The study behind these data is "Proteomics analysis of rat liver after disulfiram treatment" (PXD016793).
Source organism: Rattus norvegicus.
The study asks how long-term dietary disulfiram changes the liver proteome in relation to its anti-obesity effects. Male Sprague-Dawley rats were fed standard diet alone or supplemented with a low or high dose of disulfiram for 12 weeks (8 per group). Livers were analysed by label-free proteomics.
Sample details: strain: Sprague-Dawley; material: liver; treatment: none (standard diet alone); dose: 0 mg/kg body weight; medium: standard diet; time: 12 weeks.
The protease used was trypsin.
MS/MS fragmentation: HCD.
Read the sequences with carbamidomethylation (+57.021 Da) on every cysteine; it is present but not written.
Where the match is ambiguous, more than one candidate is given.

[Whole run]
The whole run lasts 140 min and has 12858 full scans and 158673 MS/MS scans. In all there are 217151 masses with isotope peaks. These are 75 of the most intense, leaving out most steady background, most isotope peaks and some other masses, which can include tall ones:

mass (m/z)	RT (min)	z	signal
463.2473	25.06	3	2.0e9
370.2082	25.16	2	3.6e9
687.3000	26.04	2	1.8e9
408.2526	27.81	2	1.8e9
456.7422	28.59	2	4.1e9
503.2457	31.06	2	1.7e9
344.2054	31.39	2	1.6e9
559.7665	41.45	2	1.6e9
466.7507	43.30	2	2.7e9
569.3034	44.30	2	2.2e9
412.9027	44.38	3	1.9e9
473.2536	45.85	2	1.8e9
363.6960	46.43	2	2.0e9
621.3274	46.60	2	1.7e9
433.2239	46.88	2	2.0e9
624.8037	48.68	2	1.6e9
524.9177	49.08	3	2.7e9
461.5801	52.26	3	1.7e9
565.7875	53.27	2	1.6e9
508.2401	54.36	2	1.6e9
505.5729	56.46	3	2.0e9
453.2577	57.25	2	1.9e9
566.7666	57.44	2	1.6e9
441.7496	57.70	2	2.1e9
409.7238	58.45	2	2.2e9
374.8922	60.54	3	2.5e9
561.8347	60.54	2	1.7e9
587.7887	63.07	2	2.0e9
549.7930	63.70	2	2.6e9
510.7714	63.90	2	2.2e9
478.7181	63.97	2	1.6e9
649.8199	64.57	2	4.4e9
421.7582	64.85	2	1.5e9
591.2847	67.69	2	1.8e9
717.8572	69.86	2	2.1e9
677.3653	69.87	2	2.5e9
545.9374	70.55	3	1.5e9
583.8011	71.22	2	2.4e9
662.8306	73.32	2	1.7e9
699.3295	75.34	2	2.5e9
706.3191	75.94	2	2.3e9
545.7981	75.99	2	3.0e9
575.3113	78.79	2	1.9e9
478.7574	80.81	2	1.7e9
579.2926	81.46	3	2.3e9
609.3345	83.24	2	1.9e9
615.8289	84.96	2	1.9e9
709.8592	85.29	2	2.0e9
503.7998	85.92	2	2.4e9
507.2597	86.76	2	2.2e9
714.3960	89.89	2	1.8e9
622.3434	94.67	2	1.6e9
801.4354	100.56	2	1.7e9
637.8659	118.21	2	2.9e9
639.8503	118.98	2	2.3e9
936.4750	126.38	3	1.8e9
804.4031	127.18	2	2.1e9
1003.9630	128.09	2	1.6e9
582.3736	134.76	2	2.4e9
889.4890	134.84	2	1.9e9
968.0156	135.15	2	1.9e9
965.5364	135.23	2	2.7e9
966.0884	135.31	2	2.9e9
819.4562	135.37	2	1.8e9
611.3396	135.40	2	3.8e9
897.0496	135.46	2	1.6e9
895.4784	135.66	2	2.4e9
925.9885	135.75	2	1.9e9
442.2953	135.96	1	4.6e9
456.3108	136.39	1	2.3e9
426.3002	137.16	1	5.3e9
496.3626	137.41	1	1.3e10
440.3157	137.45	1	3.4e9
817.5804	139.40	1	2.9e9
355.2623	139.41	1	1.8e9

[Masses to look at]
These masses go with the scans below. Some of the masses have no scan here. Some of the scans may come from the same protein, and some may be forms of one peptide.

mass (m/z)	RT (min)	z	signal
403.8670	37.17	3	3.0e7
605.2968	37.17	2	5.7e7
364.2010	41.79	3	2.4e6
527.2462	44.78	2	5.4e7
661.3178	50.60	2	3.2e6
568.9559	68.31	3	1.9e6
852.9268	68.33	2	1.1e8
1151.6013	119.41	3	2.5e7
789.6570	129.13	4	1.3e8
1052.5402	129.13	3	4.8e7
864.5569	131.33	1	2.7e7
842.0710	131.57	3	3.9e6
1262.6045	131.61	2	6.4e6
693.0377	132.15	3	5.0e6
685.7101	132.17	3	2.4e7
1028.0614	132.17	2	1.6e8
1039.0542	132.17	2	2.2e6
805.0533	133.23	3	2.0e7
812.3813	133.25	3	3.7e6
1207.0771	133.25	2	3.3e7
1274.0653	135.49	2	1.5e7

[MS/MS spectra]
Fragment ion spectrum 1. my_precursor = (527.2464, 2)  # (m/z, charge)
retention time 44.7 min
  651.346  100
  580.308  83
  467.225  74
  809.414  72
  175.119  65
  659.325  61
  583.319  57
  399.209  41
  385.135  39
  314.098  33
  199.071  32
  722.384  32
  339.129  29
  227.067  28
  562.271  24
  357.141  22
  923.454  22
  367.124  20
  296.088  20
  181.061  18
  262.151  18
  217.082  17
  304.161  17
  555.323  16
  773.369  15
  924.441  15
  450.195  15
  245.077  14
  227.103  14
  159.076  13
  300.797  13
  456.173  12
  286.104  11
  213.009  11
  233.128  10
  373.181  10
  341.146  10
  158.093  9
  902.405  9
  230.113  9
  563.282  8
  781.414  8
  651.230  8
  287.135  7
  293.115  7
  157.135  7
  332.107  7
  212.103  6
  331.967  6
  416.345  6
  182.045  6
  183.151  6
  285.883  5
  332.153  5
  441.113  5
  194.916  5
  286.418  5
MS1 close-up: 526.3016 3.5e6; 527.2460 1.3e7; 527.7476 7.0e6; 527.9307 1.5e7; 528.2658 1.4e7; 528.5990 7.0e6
Marked peaks: 175.119 -> y1 +R, 304.161 -> y2 +E, 467.225 -> y3 +Y, 580.308 -> y4 +L, 651.346 -> y5 +A, 722.384 -> y6 +A, 809.414 -> y7 +S, 924.441 -> y8 +D, 245.077 -> b2 +ED, 332.107 -> b3 +S, 158.093 -> y1-NH3, 287.135 -> y2-NH3, 450.195 -> y3-NH3, 563.282 -> y4-NH3, 227.067 -> b2-H2O, 314.098 -> b3-H2O, 385.135 -> b4-H2O, 456.173 -> b5-H2O, 217.082 -> a2, 159.076 -> internal SA, 212.103 -> internal SAA-H2O, 230.113 -> internal SAA, 293.115 -> internal YE
Peptide call: EDSAALYER
Estimated confidence: 0.99

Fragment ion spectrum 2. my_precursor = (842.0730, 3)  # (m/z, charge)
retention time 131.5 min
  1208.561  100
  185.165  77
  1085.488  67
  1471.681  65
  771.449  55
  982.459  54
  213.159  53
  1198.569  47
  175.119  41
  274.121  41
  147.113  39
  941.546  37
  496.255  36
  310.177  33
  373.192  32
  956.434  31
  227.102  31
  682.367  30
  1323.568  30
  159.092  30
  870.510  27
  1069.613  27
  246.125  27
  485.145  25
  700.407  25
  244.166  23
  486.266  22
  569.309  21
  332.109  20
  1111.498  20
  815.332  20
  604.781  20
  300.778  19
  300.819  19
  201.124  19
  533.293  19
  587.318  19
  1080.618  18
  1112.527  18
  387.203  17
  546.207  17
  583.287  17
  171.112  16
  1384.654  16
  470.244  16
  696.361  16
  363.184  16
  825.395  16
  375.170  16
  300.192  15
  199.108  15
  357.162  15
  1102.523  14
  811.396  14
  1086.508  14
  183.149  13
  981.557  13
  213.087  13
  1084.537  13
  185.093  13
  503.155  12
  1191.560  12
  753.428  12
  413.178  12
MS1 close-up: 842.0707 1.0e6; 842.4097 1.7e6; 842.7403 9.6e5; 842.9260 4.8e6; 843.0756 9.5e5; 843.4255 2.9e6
Marked peaks: 147.113 -> y1 +K, 310.177 -> y2 +Y, 496.255 -> y3 +W, 682.367 -> y5 +SV, 811.396 -> y6 +E, 982.459 -> y8 +GN, 1111.498 -> y9 +E, 1208.561 -> y10 +P, 604.781 -> y10^2, 1323.568 -> y11 +D, 213.159 -> b2 +LV, 373.192 -> b3 +C, 486.266 -> b4 +L, 587.318 -> b5 +T, 700.407 -> b6 +L, 771.449 -> b7 +A, 1102.523 -> b10 +TDD, 569.309 -> b5-H2O, 753.428 -> b7-H2O, 1084.537 -> b10-H2O, 185.165 -> a2, 185.093 -> internal DP-CO, 199.108 -> internal PE-CO, 213.087 -> internal DP, 227.102 -> internal PE, 246.125 -> internal CL-CO, 274.121 -> internal CL, 332.109 -> internal TDD, 375.170 -> internal CLT, 159.092 -> imm(W)
Peptide call: LVCLTLATDDVDPEGNESVWYK
Estimated confidence: 0.90
Next best: LVCLTLATDNVDPEGNESVWYK with an M+1 precursor (prob. 0.05)

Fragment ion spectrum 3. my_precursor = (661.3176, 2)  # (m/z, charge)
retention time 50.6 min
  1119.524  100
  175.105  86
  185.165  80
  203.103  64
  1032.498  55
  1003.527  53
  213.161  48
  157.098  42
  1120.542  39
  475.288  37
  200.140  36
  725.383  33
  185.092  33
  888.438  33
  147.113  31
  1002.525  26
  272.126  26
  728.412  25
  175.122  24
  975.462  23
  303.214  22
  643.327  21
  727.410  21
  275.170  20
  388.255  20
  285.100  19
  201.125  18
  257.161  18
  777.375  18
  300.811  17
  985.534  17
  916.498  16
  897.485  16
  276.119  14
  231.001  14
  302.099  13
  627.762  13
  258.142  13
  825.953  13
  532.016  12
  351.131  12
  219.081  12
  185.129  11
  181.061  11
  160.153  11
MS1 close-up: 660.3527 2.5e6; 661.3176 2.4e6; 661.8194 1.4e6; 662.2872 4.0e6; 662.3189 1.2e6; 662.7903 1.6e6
Marked peaks: 147.113 -> y1 +K, 275.170 -> y2 +Q, 388.255 -> y3 +I, 475.288 -> y4 +S, 725.383 -> y6 +SY, 888.438 -> y7 +Y, 1032.498 -> y9 +GS, 1119.524 -> y10 +S, 203.103 -> b2 +TT, 257.161 -> y2-H2O, 258.142 -> y2-NH3, 185.092 -> b2-H2O, 272.126 -> b3-H2O, 175.105 -> a2, 201.125 -> internal SI
Peptide call: TTSGSYSYSIQK
Estimated confidence: 0.99

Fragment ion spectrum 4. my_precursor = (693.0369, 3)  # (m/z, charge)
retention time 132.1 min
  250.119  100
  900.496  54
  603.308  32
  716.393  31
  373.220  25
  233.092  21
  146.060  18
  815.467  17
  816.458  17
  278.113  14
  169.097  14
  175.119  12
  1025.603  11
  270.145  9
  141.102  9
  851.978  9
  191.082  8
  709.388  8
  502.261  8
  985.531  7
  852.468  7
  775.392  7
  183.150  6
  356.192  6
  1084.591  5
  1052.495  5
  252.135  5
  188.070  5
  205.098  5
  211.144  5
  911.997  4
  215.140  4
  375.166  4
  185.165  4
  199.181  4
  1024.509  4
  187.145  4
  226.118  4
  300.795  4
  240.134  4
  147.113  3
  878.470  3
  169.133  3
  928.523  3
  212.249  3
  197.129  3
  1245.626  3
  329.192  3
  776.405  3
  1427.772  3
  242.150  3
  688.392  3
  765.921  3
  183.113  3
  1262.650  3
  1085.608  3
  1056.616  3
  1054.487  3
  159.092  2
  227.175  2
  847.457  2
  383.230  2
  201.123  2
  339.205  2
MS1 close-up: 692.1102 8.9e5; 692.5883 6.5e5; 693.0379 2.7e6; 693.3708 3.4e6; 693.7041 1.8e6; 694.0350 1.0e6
Marked peaks: 175.119 -> y1 +R, 373.220 -> y3 +PT, 502.261 -> y4 +E, 603.308 -> y5 +T, 716.393 -> y6 +L, 815.467 -> y7 +V, 1025.603 -> y9 +PL, 709.388 -> y12^2 +IQE[+21.9819], 765.921 -> y13^2 +I, 816.458 -> y14^2 +T, 851.978 -> y15^2 +A, 900.496 -> y16^2 +P, 278.113 -> b2 +NY, 375.166 -> b3 +P, 1052.495 -> b9, 1262.650 -> b11 +PL, 356.192 -> y3-NH3, 1245.626 -> b11-NH3, 250.119 -> a2, 1024.509 -> a9, 141.102 -> internal PA-CO, 169.097 -> internal PA, 183.150 -> internal PL-CO, 187.145 -> internal TI-CO, 197.129 -> internal TI-H2O, 199.181 -> internal II-CO, 211.144 -> internal PL, 215.140 -> internal TI, 227.175 -> internal II, 242.150 -> internal IQ, 252.135 -> internal PAT-H2O, 270.145 -> internal PAT, 383.230 -> internal PATI
Peptide call: NYPATIIQEPLVLTEPTR plus a sodium ion in place of a proton (+21.982 Da), site not determined
Estimated confidence: 0.90

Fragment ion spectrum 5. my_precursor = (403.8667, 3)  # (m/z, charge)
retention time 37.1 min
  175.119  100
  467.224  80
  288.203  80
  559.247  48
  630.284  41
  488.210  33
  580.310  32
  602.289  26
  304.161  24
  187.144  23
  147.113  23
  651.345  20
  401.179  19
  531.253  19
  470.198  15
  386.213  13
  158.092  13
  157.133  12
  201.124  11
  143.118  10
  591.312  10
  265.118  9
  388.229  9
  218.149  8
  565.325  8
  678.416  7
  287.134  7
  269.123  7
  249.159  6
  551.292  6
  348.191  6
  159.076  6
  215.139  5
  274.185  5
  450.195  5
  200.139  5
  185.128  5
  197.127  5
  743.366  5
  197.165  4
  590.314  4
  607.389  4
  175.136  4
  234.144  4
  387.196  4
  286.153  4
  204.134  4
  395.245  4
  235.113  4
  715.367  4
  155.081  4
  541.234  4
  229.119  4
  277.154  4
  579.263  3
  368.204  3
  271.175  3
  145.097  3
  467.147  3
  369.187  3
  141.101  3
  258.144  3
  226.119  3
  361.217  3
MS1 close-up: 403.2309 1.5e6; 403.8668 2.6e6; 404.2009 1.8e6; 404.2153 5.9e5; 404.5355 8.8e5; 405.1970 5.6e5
Against scan 1, the neutral mass is about 156.10 Da heavier. The peaks in common include that scan's y1, y2, y3, y4 and y5. Shifted by that mass: scan 1's b2 to 401.179 (b3 here), b3 to 488.210 (b4 here).
Marked peaks: 175.119 -> y1 +R, 304.161 -> y2 +E, 467.224 -> y3 +Y, 580.310 -> y4 +L, 651.345 -> y5 +A, 286.153 -> b2 +RE, 401.179 -> b3 +D, 488.210 -> b4 +S, 559.247 -> b5 +A, 630.284 -> b6 +A, 743.366 -> b7 +L, 158.092 -> y1-NH3, 287.134 -> y2-NH3, 450.195 -> y3-NH3, 269.123 -> b2-NH3, 470.198 -> b4-H2O, 541.234 -> b5-H2O, 531.253 -> a5, 602.289 -> a6, 157.133 -> internal AL-CO, 159.076 -> internal SA, 185.128 -> internal AL, 249.159 -> internal LY-CO, 277.154 -> internal LY, 348.191 -> internal ALY
Peptide call: REDSAALYER
Estimated confidence: 0.99

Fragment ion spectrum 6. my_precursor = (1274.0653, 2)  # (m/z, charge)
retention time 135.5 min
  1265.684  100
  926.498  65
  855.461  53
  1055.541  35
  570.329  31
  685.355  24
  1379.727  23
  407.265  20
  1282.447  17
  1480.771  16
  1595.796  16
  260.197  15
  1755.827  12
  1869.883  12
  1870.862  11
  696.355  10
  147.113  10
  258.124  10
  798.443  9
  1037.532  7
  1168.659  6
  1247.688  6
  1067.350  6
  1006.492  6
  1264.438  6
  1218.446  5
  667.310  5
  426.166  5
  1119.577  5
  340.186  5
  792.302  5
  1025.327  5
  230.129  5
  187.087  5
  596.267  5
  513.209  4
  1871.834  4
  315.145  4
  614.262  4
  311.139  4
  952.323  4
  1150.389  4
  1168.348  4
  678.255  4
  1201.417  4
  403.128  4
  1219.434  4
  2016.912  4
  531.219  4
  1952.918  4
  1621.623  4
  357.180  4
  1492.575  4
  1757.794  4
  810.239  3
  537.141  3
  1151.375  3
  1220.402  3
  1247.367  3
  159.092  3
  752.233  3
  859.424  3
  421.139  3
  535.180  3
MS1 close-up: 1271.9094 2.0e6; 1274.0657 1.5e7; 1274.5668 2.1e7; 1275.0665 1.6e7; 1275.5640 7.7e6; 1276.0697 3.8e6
Marked peaks: 147.113 -> y1 +K, 260.197 -> y2 +I, 407.265 -> y3 +F, 570.329 -> y4 +Y, 685.355 -> y5 +D, 798.443 -> y6 +L, 855.461 -> y7 +G, 926.498 -> y8 +A, 1055.541 -> y9 +E, 1265.684 -> y11 +PL, 1379.727 -> y12 +N, 1480.771 -> y13 +T, 1595.796 -> y14 +D, 1755.827 -> y15 +C, 1869.883 -> y16 +N, 2016.912 -> y17 +M[+15.9949], 258.124 -> b2 +AW, 315.145 -> b3 +G, 531.219 -> b5 +SE, 678.255 -> b6 +M[+15.9949], 792.302 -> b7 +N, 952.323 -> b8 +C, 1067.350 -> b9 +D, 1282.447 -> b11 +TN, 1492.575 -> b13 +PL, 1621.623 -> b14 +E, 1037.532 -> y9-H2O, 1952.918 -> y17-CH4SO, 513.209 -> b5-H2O, 1150.389 -> b10-H2O, 1151.375 -> b10-NH3, 1218.446 -> b11-CH4SO, 1264.438 -> b11-H2O, 230.129 -> a2, 311.139 -> internal YF, 340.186 -> internal PLE, 421.139 -> internal GSEM[+15.9949], 426.166 -> internal DYF, 537.141 -> internal M[+15.9949]NCD, 159.092 -> imm(W)
Peptide call: AWGSEM[+15.9949]NCDTNPLEAGLDYFIK
Estimated confidence: 0.99

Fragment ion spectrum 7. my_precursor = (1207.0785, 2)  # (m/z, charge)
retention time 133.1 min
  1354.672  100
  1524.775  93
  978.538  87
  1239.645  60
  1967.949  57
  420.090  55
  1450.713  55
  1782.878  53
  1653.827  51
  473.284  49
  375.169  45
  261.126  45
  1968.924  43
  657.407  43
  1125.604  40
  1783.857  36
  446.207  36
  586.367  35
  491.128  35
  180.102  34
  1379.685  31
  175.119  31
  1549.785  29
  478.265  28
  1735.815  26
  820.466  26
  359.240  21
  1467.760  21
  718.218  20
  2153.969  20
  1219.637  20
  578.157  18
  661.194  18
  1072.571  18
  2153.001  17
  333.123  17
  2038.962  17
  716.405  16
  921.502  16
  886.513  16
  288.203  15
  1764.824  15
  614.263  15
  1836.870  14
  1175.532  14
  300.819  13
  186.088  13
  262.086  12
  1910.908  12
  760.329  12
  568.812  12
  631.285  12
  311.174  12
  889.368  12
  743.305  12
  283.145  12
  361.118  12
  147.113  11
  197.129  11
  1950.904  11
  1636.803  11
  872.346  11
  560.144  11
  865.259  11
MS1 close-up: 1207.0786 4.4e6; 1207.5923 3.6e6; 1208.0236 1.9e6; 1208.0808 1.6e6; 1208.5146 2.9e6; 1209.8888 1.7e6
Marked peaks: 175.119 -> y1 +R, 288.203 -> y2 +L, 359.240 -> y3 +A, 473.284 -> y4 +N, 586.367 -> y5 +L, 657.407 -> y6 +A, 820.466 -> y7 +Y, 978.538 -> y9 +GT, 1125.604 -> y10 +F, 1239.645 -> y11 +N, 1354.672 -> y12 +D, 1467.760 -> y13 +I, 1524.775 -> y14 +G, 1653.827 -> y15 +E, 1782.878 -> y16 +E, 1910.908 -> y17 +Q, 1967.949 -> y18 +G, 2038.962 -> y19 +A, 2153.001 -> y20 +N, 261.126 -> b2 +IM[+15.9949], 375.169 -> b3 +N, 446.207 -> b4 +A, 631.285 -> b6 +GQ, 760.329 -> b7 +E, 889.368 -> b8 +E, 1636.803 -> y15-NH3, 1950.904 -> y18-NH3, 197.129 -> b2-CH4SO, 614.263 -> b6-NH3, 743.305 -> b7-NH3, 872.346 -> b8-NH3, 186.088 -> internal NA, 262.086 -> internal M[+15.9949]N, 333.123 -> internal M[+15.9949]NA
Peptide call: IM[+15.9949]NAGQEEGIDNFGTYALNALR
Estimated confidence: 0.99

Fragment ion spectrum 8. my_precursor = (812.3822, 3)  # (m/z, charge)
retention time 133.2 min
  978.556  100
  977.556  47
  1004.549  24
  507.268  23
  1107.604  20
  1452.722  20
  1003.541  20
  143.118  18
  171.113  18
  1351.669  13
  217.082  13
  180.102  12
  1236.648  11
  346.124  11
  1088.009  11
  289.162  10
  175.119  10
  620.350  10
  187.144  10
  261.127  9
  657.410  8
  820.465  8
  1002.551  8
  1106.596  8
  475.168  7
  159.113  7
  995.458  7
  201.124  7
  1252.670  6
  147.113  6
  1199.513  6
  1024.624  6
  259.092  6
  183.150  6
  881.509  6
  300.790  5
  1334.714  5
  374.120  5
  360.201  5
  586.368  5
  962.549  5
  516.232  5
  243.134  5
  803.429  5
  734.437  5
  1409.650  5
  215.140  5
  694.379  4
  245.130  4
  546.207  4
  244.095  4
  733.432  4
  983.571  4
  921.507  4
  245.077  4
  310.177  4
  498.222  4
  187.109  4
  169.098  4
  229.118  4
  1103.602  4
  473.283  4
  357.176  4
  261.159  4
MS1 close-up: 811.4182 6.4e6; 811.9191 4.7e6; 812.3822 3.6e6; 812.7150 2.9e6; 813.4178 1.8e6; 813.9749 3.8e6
Marked peaks: 175.119 -> y1 +R, 473.283 -> y4 +NAL, 586.368 -> y5 +L, 657.410 -> y6 +A, 820.465 -> y7 +Y, 921.507 -> y8 +T, 978.556 -> y9 +G, 995.458 -> y18^2, 1088.009 -> y20^2 +NA, 261.127 -> b2 +IM[+15.9949], 803.429 -> y7-NH3, 1107.604 -> y10-H2O
Peptide call: IM[+15.9949]NAGQEEGIDNFGTYALNALR with a sodium ion in place of a proton (+21.982 Da) (unlocalised)
Estimated confidence: 0.40

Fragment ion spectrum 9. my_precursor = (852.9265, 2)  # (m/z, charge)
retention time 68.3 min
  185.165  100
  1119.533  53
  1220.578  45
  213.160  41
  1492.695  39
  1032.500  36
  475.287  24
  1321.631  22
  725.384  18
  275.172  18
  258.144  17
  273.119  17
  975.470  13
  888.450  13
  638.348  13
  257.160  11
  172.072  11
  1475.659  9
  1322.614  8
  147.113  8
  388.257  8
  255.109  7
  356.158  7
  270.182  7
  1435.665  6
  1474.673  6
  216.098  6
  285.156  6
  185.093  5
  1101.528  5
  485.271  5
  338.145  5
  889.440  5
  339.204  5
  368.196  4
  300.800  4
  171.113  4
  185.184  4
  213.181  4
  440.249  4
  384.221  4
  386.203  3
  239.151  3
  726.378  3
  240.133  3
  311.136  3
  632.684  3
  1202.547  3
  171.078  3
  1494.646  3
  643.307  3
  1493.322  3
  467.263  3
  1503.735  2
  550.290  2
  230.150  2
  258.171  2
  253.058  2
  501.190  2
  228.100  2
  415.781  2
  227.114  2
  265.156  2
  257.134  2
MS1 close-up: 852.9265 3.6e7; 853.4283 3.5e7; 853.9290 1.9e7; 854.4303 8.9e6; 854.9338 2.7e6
Relative to scan 3, the neutral mass is about 383.22 Da heavier. The peaks in common include scan 3's y1, y2, y3, y4, y6, y7, y9 and y10.
Marked peaks: 147.113 -> y1 +K, 275.172 -> y2 +Q, 388.257 -> y3 +I, 475.287 -> y4 +S, 638.348 -> y5 +Y, 725.384 -> y6 +S, 888.450 -> y7 +Y, 975.470 -> y8 +S, 1032.500 -> y9 +G, 1119.533 -> y10 +S, 1220.578 -> y11 +T, 1321.631 -> y12 +T, 1435.665 -> y13 +N, 1492.695 -> y14 +G, 213.160 -> b2 +VI, 270.182 -> b3 +G, 384.221 -> b4 +N, 485.271 -> b5 +T, 257.160 -> y2-H2O, 258.144 -> y2-NH3, 1101.528 -> y10-H2O, 1474.673 -> y14-H2O, 1475.659 -> y14-NH3, 467.263 -> b5-H2O, 185.165 -> a2, 171.113 -> internal IG, 172.072 -> internal GN, 216.098 -> internal NT, 255.109 -> internal GNT-H2O, 273.119 -> internal GNT, 285.156 -> internal IGN, 386.203 -> internal IGNT
Peptide call: VIGNTTSGSYSYSIQK
Estimated confidence: 0.99

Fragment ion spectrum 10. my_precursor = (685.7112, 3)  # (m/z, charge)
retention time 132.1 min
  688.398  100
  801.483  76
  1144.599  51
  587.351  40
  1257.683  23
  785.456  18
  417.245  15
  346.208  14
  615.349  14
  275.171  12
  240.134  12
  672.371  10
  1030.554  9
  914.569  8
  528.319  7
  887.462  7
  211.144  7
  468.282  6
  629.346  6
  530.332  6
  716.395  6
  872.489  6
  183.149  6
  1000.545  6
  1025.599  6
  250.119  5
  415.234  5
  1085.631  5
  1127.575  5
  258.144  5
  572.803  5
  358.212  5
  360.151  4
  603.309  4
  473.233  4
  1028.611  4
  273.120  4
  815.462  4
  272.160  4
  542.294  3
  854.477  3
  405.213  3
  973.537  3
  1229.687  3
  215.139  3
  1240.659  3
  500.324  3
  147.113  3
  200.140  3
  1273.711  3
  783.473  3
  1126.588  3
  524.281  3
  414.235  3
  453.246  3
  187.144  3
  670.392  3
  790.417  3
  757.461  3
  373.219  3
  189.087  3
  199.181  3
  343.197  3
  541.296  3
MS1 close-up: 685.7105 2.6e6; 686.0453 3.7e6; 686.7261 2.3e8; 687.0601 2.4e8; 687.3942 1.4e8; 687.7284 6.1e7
Against scan 4, the neutral mass is about 21.98 Da lighter. The peaks in common include scan 4's y3, y5, y6, y7 and y9. Shifted by that mass: that scan's b11 to 1240.659.
Marked peaks: 373.219 -> y3 +PTR, 603.309 -> y5 +TE, 716.395 -> y6 +L, 815.462 -> y7 +V, 1025.599 -> y9 +PL, 1127.575 -> b10, 1240.659 -> b11 +L, 250.119 -> a2
Peptide call: NYPATIIQEPLVLTEPTR
Estimated confidence: 0.90

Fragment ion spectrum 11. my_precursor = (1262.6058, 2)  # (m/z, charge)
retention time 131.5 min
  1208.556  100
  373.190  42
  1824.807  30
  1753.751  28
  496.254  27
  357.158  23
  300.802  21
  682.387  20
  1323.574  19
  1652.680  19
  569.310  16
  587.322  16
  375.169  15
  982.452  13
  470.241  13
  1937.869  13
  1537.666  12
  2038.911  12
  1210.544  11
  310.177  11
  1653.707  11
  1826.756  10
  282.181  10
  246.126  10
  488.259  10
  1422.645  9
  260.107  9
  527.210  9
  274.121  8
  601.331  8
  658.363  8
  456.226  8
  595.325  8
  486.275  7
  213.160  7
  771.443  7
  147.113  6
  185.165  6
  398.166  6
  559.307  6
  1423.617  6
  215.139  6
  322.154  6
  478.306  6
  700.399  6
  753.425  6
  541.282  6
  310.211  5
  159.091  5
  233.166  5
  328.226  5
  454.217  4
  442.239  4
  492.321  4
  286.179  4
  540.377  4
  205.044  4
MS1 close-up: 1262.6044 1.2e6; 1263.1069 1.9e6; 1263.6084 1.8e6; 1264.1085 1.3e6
Same neutral mass as scan 2, at another charge and at about the same time. Recurring here: that scan's b6, b7, y1, y2, y3, y8, y10 and y11.
Marked peaks: 147.113 -> y1 +K, 310.177 -> y2 +Y, 496.254 -> y3 +W, 595.325 -> y4 +V, 982.452 -> y8, 1208.556 -> y10 +PE, 1323.574 -> y11 +D, 1422.645 -> y12 +V, 1537.666 -> y13 +D, 1652.680 -> y14 +D, 1753.751 -> y15 +T, 1824.807 -> y16 +A, 1937.869 -> y17 +L, 2038.911 -> y18 +T, 213.160 -> b2 +LV, 373.190 -> b3 +C, 486.275 -> b4 +L, 587.322 -> b5 +T, 700.399 -> b6 +L, 771.443 -> b7 +A, 569.310 -> b5-H2O, 682.387 -> b6-H2O, 753.425 -> b7-H2O, 185.165 -> a2, 215.139 -> internal LT, 246.126 -> internal CL-CO, 260.107 -> internal VC, 274.121 -> internal CL, 357.158 -> internal CLT-H2O, 375.169 -> internal CLT, 398.166 -> internal PEGN, 527.210 -> internal PEGNE, 159.091 -> imm(W)
Peptide call: LVCLTLATDDVDPEGNESVWYK
Estimated confidence: 0.99

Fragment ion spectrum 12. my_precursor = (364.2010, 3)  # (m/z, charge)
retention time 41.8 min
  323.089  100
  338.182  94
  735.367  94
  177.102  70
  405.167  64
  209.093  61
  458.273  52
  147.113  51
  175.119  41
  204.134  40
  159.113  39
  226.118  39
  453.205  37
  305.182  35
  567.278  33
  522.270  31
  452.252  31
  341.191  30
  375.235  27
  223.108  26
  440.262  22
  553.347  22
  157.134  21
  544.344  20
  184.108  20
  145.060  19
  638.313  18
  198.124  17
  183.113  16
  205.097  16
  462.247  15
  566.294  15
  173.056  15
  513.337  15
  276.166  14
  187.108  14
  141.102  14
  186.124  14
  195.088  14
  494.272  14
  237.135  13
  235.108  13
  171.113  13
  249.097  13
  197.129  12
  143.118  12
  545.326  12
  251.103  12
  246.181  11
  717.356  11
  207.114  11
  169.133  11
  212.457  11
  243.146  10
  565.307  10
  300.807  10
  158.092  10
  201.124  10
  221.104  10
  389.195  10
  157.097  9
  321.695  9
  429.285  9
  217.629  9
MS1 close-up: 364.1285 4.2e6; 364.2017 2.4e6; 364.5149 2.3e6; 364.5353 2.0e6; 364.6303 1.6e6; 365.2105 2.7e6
Marked peaks: 147.113 -> y1 +K, 204.134 -> y2 +G, 305.182 -> y3 +T, 452.252 -> y4 +F, 567.278 -> y5 +D, 638.313 -> y6 +A, 735.367 -> y7 +P, 186.124 -> y2-H2O, 187.108 -> y2-NH3, 717.356 -> y7-H2O
Peptide call: LNKPADFTGK
Estimated confidence: 0.99

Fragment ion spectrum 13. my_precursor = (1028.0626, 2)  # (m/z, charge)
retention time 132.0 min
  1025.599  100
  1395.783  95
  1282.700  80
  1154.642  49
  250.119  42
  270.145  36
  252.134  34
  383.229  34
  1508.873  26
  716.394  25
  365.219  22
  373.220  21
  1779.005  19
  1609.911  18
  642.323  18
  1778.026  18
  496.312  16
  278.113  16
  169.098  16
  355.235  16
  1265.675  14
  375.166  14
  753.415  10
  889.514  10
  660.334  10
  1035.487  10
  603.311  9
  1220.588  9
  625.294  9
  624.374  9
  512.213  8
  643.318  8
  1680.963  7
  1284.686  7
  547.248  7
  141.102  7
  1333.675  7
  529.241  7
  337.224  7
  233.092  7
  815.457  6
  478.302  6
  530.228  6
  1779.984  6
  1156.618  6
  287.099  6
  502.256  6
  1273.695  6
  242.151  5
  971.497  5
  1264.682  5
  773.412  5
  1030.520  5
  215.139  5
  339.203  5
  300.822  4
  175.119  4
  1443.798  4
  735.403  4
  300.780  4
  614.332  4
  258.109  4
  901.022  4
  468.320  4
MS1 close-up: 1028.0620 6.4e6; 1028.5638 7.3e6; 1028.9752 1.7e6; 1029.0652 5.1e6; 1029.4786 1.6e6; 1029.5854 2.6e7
Same neutral mass as scan 10, in a different charge state and at about the same time. Recurring here: that scan's y3, y5, y6, y7 and y9.
Marked peaks: 175.119 -> y1 +R, 373.220 -> y3 +PT, 502.256 -> y4 +E, 603.311 -> y5 +T, 716.394 -> y6 +L, 815.457 -> y7 +V, 1025.599 -> y9 +PL, 1154.642 -> y10 +E, 1282.700 -> y11 +Q, 1395.783 -> y12 +I, 1508.873 -> y13 +I, 1609.911 -> y14 +T, 1680.963 -> y15 +A, 1778.026 -> y16 +P, 889.514 -> y16^2, 278.113 -> b2 +NY, 375.166 -> b3 +P, 547.248 -> b5 +AT, 660.334 -> b6 +I, 773.412 -> b7 +I, 1030.520 -> b9 +QE, 1264.682 -> y11-H2O, 1265.675 -> y11-NH3, 529.241 -> b5-H2O, 530.228 -> b5-NH3, 642.323 -> b6-H2O, 643.318 -> b6-NH3, 250.119 -> a2, 141.102 -> internal PA-CO, 169.098 -> internal PA, 215.139 -> internal TI, 242.151 -> internal IQ, 252.134 -> internal PAT-H2O, 258.109 -> internal QE, 270.145 -> internal PAT, 355.235 -> internal IIQ, 383.229 -> internal PATI, 496.312 -> internal PATII, 624.374 -> internal PATIIQ
Peptide call: NYPATIIQEPLVLTEPTR
Estimated confidence: 0.99

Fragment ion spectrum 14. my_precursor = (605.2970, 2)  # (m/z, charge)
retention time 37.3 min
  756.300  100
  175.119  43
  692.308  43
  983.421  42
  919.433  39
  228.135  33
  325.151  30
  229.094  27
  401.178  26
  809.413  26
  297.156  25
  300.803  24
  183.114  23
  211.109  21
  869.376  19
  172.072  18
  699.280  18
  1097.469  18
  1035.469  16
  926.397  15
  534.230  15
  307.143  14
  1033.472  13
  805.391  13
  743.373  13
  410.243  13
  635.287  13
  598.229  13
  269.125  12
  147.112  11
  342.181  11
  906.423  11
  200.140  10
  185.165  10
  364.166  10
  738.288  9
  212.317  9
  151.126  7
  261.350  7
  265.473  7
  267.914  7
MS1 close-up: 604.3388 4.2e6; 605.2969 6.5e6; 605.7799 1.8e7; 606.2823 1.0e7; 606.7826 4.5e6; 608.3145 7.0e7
The same neutral mass as scan 5, at another charge and at about the same time. The peaks in common include that scan's b3, b7 and y1.
Marked peaks: 175.119 -> y1 +R, 809.413 -> y7, 401.178 -> b3 +RED, 743.373 -> b7, 906.423 -> b8 +Y, 1035.469 -> b9 +E, 269.125 -> b2-NH3
Peptide call: REDSAALYER
Estimated confidence: 0.90
Likely also present: LNGGLGTSM[+15.9949]GCK/2 at m/z 605.78, with 147.112 -> y1, 228.135 -> b2, 307.143 -> y2, 364.166 -> y3, 598.229 -> y5, 699.280 -> y6, 756.300 -> y7, 983.421 -> y10, 1097.469 -> y11

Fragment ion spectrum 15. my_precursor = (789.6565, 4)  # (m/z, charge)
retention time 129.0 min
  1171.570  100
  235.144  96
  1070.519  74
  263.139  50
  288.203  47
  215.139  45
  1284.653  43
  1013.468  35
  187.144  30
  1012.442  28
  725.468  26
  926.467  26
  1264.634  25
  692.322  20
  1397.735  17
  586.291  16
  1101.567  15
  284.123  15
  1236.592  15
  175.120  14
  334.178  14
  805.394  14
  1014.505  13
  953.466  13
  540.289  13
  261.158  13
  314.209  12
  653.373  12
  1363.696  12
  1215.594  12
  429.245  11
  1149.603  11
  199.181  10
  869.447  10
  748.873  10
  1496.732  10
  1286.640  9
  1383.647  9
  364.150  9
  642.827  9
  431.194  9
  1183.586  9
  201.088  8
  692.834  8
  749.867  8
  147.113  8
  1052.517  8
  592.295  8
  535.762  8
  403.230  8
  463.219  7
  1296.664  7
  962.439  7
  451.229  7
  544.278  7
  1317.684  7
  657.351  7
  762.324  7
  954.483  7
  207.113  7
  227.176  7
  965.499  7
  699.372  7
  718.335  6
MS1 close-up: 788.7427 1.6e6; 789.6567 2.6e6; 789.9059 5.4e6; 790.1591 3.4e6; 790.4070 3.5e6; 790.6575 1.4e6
Marked peaks: 175.120 -> y1 +R, 288.203 -> y2 +L, 403.230 -> y3 +D, 540.289 -> y4 +H, 653.373 -> y5 +L, 869.447 -> y7 +SE, 926.467 -> y8 +G, 1070.519 -> y10 +GS, 535.762 -> y10^2, 1171.570 -> y11 +T, 586.291 -> y11^2, 1284.653 -> y12 +I, 642.827 -> y12^2, 1397.735 -> y13 +L, 699.372 -> y13^2, 263.139 -> b2 +VY, 334.178 -> b3 +A, 463.219 -> b4 +E, 1215.594 -> b11, 749.867 -> b14^2 +PGE, 1052.517 -> y10-H2O, 235.144 -> a2, 187.144 -> internal LT-CO, 199.181 -> internal LL-CO, 201.088 -> internal AE, 215.139 -> internal LT, 227.176 -> internal LL, 261.158 -> internal FL, 284.123 -> internal PGE, 314.209 -> internal LTV, 364.150 -> internal YAE, 431.194 -> internal PGEF, 544.278 -> internal PGEFL
Peptide call: VYAELTVSHQSPGEFLLITGSGSELHDLR
Estimated confidence: 0.99

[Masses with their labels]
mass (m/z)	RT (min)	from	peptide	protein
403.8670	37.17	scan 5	REDSAALYER	Dmgdh
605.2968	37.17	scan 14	REDSAALYER	Dmgdh
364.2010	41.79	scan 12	LNKPADFTGK	Dmgdh
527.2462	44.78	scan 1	EDSAALYER	Dmgdh
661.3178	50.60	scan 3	TTSGSYSYSIQK	Dmgdh
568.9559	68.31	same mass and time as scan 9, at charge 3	VIGNTTSGSYSYSIQK	Dmgdh
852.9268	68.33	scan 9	VIGNTTSGSYSYSIQK	Dmgdh
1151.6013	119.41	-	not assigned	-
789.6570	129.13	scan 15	VYAELTVSHQSPGEFLLITGSGSELHDLR	Dmgdh
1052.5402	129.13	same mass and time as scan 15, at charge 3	VYAELTVSHQSPGEFLLITGSGSELHDLR	Dmgdh
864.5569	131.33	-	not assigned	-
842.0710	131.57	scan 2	LVCLTLATDDVDPEGNESVWYK	Dmgdh
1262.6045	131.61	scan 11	LVCLTLATDDVDPEGNESVWYK	Dmgdh
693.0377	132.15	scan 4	NYPATIIQEPLVLTEPTR + a sodium ion in place of a proton (+21.982 Da) (site open)	Dmgdh
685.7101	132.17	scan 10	NYPATIIQEPLVLTEPTR	Dmgdh
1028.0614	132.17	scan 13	NYPATIIQEPLVLTEPTR	Dmgdh
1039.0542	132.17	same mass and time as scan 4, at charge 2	NYPATIIQEPLVLTEPTR, carrying a sodium ion in place of a proton (+21.982 Da) at an undetermined site	Dmgdh
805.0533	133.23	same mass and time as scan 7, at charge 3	IM[+15.9949]NAGQEEGIDNFGTYALNALR	Dmgdh
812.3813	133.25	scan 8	IM[+15.9949]NAGQEEGIDNFGTYALNALR and a sodium ion in place of a proton (+21.982 Da), position not fixed by the fragments (only a guess)	Dmgdh, if the peptide is right
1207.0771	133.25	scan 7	IM[+15.9949]NAGQEEGIDNFGTYALNALR	Dmgdh
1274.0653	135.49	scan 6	AWGSEM[+15.9949]NCDTNPLEAGLDYFIK	Dmgdh

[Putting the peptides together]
- Scans 1, 2, 3, 4, 5, 6, 7, 9, 10, 11, 12, 13, 14 and 15: 10 peptides of Dimethylglycine dehydrogenase, mitochondrial (Dmgdh, Q63342). These scans cover residues 570-598, 681-712, 719-750, 765-786, 789-804 and 830-847 of its 857 residues. Scan 8 may belong here too.